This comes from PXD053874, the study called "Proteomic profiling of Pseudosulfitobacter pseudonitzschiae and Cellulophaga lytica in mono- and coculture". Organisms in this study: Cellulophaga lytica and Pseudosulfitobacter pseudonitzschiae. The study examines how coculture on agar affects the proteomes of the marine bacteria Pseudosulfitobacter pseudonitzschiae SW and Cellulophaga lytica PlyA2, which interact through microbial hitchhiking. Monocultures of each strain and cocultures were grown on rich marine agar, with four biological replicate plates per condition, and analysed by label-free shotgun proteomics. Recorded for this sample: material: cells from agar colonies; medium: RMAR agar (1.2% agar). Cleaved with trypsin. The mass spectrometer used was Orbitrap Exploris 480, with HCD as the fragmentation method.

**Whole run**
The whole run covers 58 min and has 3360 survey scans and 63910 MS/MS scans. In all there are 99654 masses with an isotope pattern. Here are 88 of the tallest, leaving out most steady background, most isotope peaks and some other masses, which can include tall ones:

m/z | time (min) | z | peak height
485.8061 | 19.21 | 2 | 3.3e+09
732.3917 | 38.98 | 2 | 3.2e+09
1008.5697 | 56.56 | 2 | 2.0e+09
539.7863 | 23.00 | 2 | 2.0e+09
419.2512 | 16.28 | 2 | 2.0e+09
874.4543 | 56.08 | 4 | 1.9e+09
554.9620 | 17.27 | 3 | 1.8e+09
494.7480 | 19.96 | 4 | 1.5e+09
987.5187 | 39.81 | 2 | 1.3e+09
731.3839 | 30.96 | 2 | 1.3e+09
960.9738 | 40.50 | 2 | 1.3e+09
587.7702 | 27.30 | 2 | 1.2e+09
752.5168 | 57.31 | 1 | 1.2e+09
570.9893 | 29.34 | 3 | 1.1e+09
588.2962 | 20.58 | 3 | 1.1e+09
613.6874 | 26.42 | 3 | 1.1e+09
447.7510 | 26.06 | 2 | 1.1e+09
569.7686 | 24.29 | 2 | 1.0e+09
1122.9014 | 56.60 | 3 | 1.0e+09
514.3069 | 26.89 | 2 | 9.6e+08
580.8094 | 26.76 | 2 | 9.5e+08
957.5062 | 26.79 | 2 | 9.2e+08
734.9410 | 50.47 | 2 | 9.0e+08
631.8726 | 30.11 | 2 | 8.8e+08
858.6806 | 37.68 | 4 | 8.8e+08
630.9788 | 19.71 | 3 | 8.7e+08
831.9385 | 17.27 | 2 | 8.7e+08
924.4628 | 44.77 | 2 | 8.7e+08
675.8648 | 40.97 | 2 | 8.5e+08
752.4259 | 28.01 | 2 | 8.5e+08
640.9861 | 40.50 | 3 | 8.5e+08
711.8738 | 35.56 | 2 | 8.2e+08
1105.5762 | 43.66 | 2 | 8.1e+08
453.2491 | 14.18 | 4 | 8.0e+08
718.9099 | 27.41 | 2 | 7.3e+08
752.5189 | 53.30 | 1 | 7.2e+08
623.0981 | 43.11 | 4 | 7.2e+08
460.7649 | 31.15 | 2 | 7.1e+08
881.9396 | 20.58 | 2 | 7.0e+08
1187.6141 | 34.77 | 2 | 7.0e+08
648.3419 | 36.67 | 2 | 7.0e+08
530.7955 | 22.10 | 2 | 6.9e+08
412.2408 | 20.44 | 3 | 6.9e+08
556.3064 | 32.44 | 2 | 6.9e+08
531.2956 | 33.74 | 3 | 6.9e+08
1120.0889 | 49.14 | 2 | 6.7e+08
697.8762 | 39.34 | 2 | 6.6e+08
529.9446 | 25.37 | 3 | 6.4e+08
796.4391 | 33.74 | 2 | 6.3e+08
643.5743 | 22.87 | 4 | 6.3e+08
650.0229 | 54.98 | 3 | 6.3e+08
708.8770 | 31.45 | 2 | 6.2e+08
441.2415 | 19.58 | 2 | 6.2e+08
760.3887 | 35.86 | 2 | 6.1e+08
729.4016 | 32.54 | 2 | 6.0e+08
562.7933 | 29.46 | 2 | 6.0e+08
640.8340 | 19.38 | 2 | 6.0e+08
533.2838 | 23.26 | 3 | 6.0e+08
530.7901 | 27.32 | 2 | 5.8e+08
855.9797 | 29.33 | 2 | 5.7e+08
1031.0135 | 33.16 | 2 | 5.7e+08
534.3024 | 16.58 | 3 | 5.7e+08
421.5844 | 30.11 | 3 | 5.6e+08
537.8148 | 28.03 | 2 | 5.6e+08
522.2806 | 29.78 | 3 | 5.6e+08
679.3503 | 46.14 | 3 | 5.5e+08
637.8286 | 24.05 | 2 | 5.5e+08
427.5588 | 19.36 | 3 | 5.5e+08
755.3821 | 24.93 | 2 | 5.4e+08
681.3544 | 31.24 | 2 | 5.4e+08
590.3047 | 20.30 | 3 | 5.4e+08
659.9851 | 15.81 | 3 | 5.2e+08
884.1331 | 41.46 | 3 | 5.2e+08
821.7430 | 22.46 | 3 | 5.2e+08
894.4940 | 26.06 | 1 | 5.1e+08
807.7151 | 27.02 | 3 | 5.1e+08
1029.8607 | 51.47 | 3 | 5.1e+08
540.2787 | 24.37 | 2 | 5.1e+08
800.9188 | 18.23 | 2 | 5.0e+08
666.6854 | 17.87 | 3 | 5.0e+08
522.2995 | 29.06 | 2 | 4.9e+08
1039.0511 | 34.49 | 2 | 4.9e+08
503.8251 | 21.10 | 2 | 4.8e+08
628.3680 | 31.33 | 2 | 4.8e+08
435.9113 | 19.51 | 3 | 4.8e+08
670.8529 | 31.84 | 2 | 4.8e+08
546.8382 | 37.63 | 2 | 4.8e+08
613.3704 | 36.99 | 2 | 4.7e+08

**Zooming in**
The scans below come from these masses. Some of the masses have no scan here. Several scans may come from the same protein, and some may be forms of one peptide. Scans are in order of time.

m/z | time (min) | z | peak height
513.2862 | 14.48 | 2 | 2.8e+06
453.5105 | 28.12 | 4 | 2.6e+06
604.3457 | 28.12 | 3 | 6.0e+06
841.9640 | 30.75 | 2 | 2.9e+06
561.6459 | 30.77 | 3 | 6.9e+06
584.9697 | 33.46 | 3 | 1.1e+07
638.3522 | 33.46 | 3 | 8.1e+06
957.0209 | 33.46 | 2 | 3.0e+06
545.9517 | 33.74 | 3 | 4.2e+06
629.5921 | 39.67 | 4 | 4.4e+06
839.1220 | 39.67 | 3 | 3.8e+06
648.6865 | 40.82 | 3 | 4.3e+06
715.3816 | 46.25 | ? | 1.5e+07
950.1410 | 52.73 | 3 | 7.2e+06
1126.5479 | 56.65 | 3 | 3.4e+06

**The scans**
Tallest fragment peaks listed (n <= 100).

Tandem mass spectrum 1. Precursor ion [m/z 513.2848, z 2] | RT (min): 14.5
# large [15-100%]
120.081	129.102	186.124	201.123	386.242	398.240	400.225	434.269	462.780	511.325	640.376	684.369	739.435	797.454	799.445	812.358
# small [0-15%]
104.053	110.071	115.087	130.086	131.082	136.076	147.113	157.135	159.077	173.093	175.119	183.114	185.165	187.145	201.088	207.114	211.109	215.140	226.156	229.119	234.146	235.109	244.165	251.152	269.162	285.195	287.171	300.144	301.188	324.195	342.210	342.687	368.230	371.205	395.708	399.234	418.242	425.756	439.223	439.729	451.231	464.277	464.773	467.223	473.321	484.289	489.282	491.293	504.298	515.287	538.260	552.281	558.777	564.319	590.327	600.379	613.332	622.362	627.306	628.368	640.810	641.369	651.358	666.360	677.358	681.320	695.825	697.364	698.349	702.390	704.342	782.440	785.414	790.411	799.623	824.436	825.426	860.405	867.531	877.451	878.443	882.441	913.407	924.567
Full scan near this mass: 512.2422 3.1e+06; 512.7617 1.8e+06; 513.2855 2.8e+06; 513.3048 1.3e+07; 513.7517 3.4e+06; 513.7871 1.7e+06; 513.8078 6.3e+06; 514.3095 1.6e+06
Suggested sequence: EVIAELHSK
Assignment confidence: 99%
Other contenders: none found
Source protein: Glycerophosphoryl diester phosphodiesterase (Celly_0551, F0RA57)
Annotation:
y1	147.113
y2	234.146
y3	371.205
y4	484.289
y5	613.332
y6	684.369
y6^2	342.687
y7	797.454
y7^2	399.234
b2	229.119
y1-18	129.102
y1-17	130.086
y6-18	666.360
b2-18	211.109
b3-18	324.195
a2	201.123
imm. H	110.071
Probable second peptide in the scan: TGKVELPGPK [z=2] - b2 159.077, y2 244.165, b3 287.171, y3 301.188, b4 386.242, y4 398.240, y5 511.325, b5 515.287, b6 628.368, y7 739.435, b8 782.440, y8 867.531

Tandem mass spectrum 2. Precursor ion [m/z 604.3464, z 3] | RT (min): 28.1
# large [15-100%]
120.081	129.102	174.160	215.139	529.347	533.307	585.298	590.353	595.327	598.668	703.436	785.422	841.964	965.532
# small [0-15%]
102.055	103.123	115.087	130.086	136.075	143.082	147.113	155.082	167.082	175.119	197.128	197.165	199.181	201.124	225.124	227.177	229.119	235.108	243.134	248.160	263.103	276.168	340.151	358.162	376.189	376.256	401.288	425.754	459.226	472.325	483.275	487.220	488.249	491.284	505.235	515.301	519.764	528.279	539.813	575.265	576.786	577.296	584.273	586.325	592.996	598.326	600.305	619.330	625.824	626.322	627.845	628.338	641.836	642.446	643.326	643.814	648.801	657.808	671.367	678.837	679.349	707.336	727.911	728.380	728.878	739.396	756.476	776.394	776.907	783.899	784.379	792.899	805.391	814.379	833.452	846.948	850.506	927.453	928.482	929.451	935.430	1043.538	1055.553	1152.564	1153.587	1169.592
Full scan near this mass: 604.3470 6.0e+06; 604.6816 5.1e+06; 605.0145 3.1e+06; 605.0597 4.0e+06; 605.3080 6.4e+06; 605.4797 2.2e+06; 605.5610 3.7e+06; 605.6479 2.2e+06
Suggested sequence: KLLDRGEAGDNIGALLR
Assignment confidence: 99%
Other contenders: none found
Source protein: Elongation factor Tu (tufA, A0A221K326, Pseudosulfitobacter pseudonitzschiae)
Annotation:
y1	175.119
y3	401.288
y4	472.325
y5	529.347
y7	756.476
y13^2	671.367
y14^2	728.878
y15^2	785.422
y16^2	841.964
b10	1055.553
b10^2	528.279
b11	1169.592
b11^2	585.298
b12^2	641.836
y10-18^2	491.284
y15-17^2	776.907
y16-17^2	833.452
b10-17^2	519.764
b11-17	1152.564
b11-17^2	576.786
p-17^3	598.668
imm. E	102.055
Probable second peptide in the scan: ELDFLVDKTK [z=2] - y1 147.113, b2 243.134, y2 248.160, b3 358.162, y3 376.256, y5 590.353, y6 703.436, y7 850.506, y8 965.532

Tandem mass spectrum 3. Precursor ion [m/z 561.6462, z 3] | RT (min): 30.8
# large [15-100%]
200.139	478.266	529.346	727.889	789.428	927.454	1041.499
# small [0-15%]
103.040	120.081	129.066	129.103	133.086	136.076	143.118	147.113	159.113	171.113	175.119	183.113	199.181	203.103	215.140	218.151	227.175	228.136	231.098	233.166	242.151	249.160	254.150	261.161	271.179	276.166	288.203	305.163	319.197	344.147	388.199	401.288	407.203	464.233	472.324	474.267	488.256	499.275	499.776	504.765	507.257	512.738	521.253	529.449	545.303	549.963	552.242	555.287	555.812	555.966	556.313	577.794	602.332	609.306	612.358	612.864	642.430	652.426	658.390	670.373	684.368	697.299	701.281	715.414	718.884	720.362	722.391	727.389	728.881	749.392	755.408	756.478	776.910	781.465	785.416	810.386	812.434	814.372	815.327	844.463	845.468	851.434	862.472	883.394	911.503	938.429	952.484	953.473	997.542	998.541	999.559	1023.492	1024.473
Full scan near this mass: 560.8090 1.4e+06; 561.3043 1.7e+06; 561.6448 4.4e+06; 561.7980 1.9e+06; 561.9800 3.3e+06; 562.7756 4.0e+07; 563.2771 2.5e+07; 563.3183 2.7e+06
Against scan 2, the neutral mass is about 128.10 Da lighter. Recurring here: scan 2's y1, y3, y4, y5, y7, y14^2 and y15^2. Shifted by that mass, divided by the ion's charge: that scan's b10 to 927.454 (b9 here), b10^2 to 464.233 (b9^2 here), b11 to 1041.499 (b10 here), b11^2 to 521.253 (b10^2 here), b12^2 to 577.794 (b11^2 here).
Suggested sequence: LLDRGEAGDNIGALLR
Assignment confidence: 99%
Other contenders: none found
Source protein: Elongation factor Tu (tufA, A0A221K326, Pseudosulfitobacter pseudonitzschiae)
Annotation:
y1	175.119
y2	288.203
y3	401.288
y4	472.324
y5	529.346
y6	642.430
y7	756.478
y10	999.559
y14^2	728.881
y15^2	785.416
b2	227.175
b6	684.368
b7	755.408
b8	812.434
b9	927.454
b9^2	464.233
b10	1041.499
b10^2	521.253
b11^2	577.794
y2-17	271.179
y9-17	911.503
y14-17^2	720.362
y15-17^2	776.910
b10-18	1023.492
b10-17	1024.473
b10-17^2	512.738
a2	199.181
p-17^3	555.966
IG-28 internal	143.118
IG internal	171.113
NI-28 internal	200.139
NI internal	228.136
IGA internal	242.151
Probable second peptide in the scan: AGGFMIAEVAR [z=2] - b2 129.066, y4 474.267, y5 545.303, y6 658.390, y7 789.428

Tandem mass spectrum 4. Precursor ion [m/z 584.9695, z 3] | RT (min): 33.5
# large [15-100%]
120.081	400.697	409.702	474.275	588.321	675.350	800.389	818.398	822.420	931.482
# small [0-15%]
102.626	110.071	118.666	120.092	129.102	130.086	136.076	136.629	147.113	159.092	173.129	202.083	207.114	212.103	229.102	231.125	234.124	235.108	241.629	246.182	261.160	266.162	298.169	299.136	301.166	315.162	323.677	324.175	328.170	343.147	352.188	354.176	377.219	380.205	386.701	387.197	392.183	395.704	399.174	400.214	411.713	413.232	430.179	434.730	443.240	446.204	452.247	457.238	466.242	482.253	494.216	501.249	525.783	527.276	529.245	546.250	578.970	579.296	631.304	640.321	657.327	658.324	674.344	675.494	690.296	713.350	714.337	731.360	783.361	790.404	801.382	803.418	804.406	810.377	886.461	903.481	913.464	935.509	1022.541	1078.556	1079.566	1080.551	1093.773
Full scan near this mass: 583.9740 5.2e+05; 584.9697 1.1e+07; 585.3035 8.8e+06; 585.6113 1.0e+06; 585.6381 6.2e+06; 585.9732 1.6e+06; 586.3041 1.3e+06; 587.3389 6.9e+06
Suggested sequence: none found

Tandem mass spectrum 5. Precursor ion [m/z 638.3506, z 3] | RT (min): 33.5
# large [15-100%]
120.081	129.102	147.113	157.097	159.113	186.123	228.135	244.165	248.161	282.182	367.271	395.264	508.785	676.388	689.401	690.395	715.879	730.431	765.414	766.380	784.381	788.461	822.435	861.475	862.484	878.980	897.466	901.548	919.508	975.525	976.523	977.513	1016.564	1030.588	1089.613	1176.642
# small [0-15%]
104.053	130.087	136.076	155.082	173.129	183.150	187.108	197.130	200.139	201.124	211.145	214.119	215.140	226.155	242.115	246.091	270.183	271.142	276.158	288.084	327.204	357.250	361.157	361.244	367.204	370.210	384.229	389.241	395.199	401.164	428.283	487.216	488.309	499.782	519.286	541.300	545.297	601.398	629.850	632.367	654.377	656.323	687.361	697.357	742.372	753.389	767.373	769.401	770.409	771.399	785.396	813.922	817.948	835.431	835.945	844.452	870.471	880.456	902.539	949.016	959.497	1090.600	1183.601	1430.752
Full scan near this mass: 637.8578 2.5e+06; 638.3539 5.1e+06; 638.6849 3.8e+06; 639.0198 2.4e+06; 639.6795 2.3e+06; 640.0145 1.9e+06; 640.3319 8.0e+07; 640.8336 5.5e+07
Suggested sequence: GVINVGDDIEIVGIRDTK
Assignment confidence: 99%
Other contenders: none found
Source protein: Elongation factor Tu (tufA, A0A221K326, Pseudosulfitobacter pseudonitzschiae)
Annotation:
y1	147.113
y2	248.161
y4	519.286
y5	632.367
y6	689.401
y7	788.461
y8	901.548
y9	1030.588
y11^2	629.850
y12^2	687.361
y13	1430.752
y13^2	715.879
y14^2	765.414
y15^2	822.435
y16^2	878.980
b2	157.097
b3	270.183
b4	384.229
y1-17	130.087
y15-17^2	813.922
y16-17^2	870.471
y17-18^2	919.508
b4-17	367.204
a2	129.102
NVG internal	271.142
GDD internal	288.084
VIN internal	327.204
Probable second peptide in the scan: VSINMEIVIEK [z=2] - b2 187.108, y2 276.158, y3 389.241, y4 488.309, y6 730.431, y7 861.475, y8 975.525

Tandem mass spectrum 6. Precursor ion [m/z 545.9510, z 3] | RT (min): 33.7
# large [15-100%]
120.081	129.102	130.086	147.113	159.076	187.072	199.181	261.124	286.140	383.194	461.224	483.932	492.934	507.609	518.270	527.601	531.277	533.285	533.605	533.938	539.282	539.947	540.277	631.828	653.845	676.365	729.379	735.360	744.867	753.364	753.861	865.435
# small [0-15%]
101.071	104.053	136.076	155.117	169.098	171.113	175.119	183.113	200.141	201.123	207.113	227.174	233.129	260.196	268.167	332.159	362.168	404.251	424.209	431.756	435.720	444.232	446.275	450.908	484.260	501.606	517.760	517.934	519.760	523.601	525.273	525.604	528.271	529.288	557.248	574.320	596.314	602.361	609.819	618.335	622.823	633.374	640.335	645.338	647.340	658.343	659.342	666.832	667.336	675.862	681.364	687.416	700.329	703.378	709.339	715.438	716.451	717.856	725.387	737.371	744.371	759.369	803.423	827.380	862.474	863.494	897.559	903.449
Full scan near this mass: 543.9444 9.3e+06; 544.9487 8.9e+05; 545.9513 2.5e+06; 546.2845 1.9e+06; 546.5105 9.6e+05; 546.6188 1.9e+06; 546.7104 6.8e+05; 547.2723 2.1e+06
Suggested sequence: unidentified

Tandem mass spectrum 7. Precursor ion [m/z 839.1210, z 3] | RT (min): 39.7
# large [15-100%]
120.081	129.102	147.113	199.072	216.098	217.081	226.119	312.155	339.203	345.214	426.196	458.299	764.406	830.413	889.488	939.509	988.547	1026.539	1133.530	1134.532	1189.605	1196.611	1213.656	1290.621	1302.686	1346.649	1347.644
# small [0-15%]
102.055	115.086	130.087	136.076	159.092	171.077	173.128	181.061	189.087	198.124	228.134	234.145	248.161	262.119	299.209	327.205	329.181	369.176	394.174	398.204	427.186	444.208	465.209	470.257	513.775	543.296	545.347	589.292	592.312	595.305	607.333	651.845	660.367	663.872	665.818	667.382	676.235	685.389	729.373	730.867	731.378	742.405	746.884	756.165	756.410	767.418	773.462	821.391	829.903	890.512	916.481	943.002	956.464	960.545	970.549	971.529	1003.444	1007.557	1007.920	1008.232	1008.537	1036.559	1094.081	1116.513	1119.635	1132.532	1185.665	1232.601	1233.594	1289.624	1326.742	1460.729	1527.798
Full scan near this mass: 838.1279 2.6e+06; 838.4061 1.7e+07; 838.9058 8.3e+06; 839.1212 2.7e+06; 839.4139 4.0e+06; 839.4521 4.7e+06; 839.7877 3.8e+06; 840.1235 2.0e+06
Suggested sequence: TNLDKLGFVPQIYSPLHNMLSK
Assignment confidence: 99%
Other contenders: none found
Source protein: Glycerophosphoryl diester phosphodiesterase (Celly_0551, F0RA57)
Annotation:
y1	147.113
y2	234.145
y5	592.312
y6	729.373
y8	939.509
y8^2	470.257
y9	1026.539
y9^2	513.775
y10	1189.605
y10^2	595.305
y11	1302.686
y11^2	651.845
y13	1527.798
y13^2	764.406
y18^2	1036.559
y19^2	1094.081
y20^3	767.418
b2	216.098
b3	329.181
b4	444.208
b6	685.389
b7	742.405
b8	889.488
b9	988.547
b10^2	543.296
b11	1213.656
b11^2	607.333
b12	1326.742
b12^2	663.872
y1-18	129.102
y1-17	130.087
y9-18	1008.537
b2-17	199.072
b3-17	312.155
b4-18	426.196
b4-17	427.186
b6-18	667.382
b9-17	971.529
a9	960.545
a11	1185.665
PQ-28 internal	198.124
PQ internal	226.119
NL internal	228.134
KLG internal	299.209
PQI internal	339.203
imm. F	120.081
imm. Y	136.076

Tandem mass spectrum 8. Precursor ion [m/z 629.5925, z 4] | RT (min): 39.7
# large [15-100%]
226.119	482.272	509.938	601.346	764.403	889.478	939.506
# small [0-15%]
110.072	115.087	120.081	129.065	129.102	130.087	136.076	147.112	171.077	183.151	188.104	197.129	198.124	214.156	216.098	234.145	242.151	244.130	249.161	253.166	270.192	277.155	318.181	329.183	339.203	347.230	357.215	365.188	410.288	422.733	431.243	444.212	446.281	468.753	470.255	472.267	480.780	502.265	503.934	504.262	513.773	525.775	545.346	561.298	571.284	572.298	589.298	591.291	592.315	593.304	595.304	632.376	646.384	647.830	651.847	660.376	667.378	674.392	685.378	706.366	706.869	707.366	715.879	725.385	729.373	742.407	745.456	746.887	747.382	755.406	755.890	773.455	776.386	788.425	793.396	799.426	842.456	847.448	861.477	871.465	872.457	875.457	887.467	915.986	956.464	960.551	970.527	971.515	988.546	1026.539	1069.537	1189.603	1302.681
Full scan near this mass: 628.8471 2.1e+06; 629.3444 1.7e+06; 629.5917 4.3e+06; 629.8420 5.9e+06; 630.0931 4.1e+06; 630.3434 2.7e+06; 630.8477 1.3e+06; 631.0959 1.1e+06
Same neutral mass as scan 7, at another charge and at about the same time. Shared peaks include that scan's y8^2, y9, y9^2, y10, y10^2, y11, y11^2 and y13^2.
Suggested sequence: TNLDKLGFVPQIYSPLHNMLSK
Assignment confidence: 99%
Other contenders: none found
Source protein: Glycerophosphoryl diester phosphodiesterase (Celly_0551, F0RA57)
Annotation:
y1	147.112
y2	234.145
y3	347.230
y5	592.315
y6	729.373
y6^2	365.188
y7	842.456
y8	939.506
y8^2	470.255
y9	1026.539
y9^2	513.773
y10	1189.603
y10^2	595.304
y11	1302.681
y11^2	651.847
y12^2	715.879
y13^2	764.403
y13^3	509.938
y15^2	887.467
y16^2	915.986
b2	216.098
b3	329.183
b4	444.212
b5	572.298
b6	685.378
b7	742.407
b8	889.478
b9	988.546
y1-18	129.102
y1-17	130.087
y12-18^2	706.869
y12-17^2	707.366
y13-18^2	755.406
y13-17^2	755.890
b6-18	667.378
b7-17	725.385
b8-18	871.465
b8-17	872.457
b9-18	970.527
b9-17	971.515
a2	188.104
a8	861.477
a9	960.551
VP internal	197.129
PQ-28 internal	198.124
QI-28 internal	214.156
PQ internal	226.119
QI internal	242.151
DK internal	244.130
IY-28 internal	249.161
IY internal	277.155
LGF internal	318.181
PQI internal	339.203
LDK internal	357.215
PQIY internal	502.265
PQIYS internal	589.298
PLHNML internal	706.366
imm. H	110.072
imm. F	120.081
imm. Y	136.076

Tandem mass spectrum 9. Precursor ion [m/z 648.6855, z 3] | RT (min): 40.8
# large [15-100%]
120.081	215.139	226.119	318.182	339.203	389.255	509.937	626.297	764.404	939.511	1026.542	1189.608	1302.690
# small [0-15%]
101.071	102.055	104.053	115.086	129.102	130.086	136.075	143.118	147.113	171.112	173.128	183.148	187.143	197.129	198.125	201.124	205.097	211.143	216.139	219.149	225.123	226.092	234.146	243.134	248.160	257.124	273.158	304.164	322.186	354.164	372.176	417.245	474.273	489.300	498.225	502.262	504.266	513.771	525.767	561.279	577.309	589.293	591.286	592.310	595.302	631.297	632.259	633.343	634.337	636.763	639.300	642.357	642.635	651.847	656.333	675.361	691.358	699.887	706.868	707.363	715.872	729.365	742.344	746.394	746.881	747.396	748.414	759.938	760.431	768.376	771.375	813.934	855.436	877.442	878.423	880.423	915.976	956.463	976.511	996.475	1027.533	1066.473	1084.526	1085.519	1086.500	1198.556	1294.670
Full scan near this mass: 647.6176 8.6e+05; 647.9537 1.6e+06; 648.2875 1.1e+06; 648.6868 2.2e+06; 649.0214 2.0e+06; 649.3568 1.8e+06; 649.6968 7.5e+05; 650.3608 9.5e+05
Relative to scan 8, this peptide measures about 571.31 Da lighter. Shared peaks include that scan's y9^2, y10, y10^2, y11, y11^2, y12^2, y13^2 and y16^2. Shifted by that mass: scan 8's b9 to 417.245 (b4 here).
Suggested sequence: LGFVPQIYSPLHNMLSK
Assignment confidence: 99%
Other contenders: none found
Source protein: Glycerophosphoryl diester phosphodiesterase (Celly_0551, F0RA57)
Annotation:
y1	147.113
y2	234.146
y5	592.310
y6	729.365
y8	939.511
y9	1026.542
y9^2	513.771
y10	1189.608
y10^2	595.302
y11	1302.690
y11^2	651.847
y12^2	715.872
y13^2	764.404
y14^2	813.934
y16^2	915.976
b2	171.112
b3	318.182
b4	417.245
b6	642.357
y1-18	129.102
y1-17	130.086
y12-18^2	706.868
y12-17^2	707.363
a2	143.118
a4	389.255
LS-28 internal	173.128
PL-28 internal	183.148
VP internal	197.129
PQ-28 internal	198.125
LS internal	201.124
GF internal	205.097
PL internal	211.143
PQ internal	226.119
GFV internal	304.164
PQI internal	339.203
PQIY internal	502.262
PQIYS internal	589.293
imm. Q	101.071
imm. M	104.053
imm. F	120.081
imm. Y	136.075

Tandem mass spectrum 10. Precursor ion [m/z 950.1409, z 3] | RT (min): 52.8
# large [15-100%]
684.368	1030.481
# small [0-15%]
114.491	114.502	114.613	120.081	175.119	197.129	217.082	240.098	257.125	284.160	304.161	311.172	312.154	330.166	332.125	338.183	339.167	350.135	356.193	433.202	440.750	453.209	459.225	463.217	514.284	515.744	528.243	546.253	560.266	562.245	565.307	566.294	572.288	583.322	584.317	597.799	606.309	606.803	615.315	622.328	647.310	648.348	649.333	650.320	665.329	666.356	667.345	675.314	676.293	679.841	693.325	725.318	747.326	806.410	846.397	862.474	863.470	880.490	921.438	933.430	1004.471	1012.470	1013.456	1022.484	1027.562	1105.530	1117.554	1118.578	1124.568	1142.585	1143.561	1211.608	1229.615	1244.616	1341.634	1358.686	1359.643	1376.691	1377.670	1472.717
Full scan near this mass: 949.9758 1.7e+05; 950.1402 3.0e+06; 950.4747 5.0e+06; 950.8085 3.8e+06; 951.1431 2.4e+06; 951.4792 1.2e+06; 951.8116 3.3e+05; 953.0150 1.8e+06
Suggested sequence: unidentified

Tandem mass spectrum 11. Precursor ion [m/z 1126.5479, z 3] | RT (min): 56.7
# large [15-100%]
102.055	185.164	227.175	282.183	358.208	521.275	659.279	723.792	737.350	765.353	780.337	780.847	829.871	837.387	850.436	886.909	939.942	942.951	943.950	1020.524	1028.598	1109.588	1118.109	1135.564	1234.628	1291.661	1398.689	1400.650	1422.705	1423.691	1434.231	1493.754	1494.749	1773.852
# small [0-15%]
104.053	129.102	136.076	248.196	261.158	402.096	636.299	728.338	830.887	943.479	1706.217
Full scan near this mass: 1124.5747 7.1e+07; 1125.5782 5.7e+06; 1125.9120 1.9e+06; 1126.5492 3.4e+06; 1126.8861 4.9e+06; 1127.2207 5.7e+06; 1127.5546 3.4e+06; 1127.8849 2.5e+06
Suggested sequence: VIPWTVNNETDMEELLAMGVDGLITDYPNK
Assignment confidence: 90%
Other contenders: none found
Source protein: Glycerophosphoryl diester phosphodiesterase (Celly_0551, F0RA57)
Annotation:
y2	261.158
y3	358.208
y4	521.275
y5	636.299
y6	737.350
y7	850.436
y9	1020.524
y10	1135.564
y11	1234.628
y12	1291.661
y13	1422.705
y14	1493.754
b12	1400.650
y1-18	129.102
a2	185.164
LL internal	227.175
imm. E	102.055
imm. M	104.053
imm. Y	136.076
y14 iso1	1494.749

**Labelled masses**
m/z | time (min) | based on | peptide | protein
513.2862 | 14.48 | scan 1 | EVIAELHSK | Glycerophosphoryl diester phosphodiesterase (F0RA57)
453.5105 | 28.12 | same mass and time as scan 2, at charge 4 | KLLDRGEAGDNIGALLR | tufA
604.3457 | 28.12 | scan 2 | KLLDRGEAGDNIGALLR | tufA
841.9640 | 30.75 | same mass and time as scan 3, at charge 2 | LLDRGEAGDNIGALLR | tufA
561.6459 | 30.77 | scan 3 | LLDRGEAGDNIGALLR | tufA
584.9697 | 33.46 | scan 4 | unknown | -
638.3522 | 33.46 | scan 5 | GVINVGDDIEIVGIRDTK | tufA
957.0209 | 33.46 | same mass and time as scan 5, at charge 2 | GVINVGDDIEIVGIRDTK | tufA
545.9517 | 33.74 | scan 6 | unknown | -
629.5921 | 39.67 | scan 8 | TNLDKLGFVPQIYSPLHNMLSK | Glycerophosphoryl diester phosphodiesterase (F0RA57)
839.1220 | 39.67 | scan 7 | TNLDKLGFVPQIYSPLHNMLSK | Glycerophosphoryl diester phosphodiesterase (F0RA57)
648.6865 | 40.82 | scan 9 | LGFVPQIYSPLHNMLSK | Glycerophosphoryl diester phosphodiesterase (F0RA57)
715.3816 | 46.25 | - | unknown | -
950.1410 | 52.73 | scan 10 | unknown | -
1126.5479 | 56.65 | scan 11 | VIPWTVNNETDMEELLAMGVDGLITDYPNK | Glycerophosphoryl diester phosphodiesterase (F0RA57)

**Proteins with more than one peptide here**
- Scans 1, 7, 8, 9 and 11: 4 peptides of Glycerophosphoryl diester phosphodiesterase (Celly_0551, F0RA57). These scans cover residues 242-272 and 276-305 of its 311 residues.
- Scans 2, 3 and 5: 3 peptides of Elongation factor Tu (tufA, A0A221K326, Pseudosulfitobacter pseudonitzschiae). These scans cover residues 232-249 and 261-277 of its 391 residues.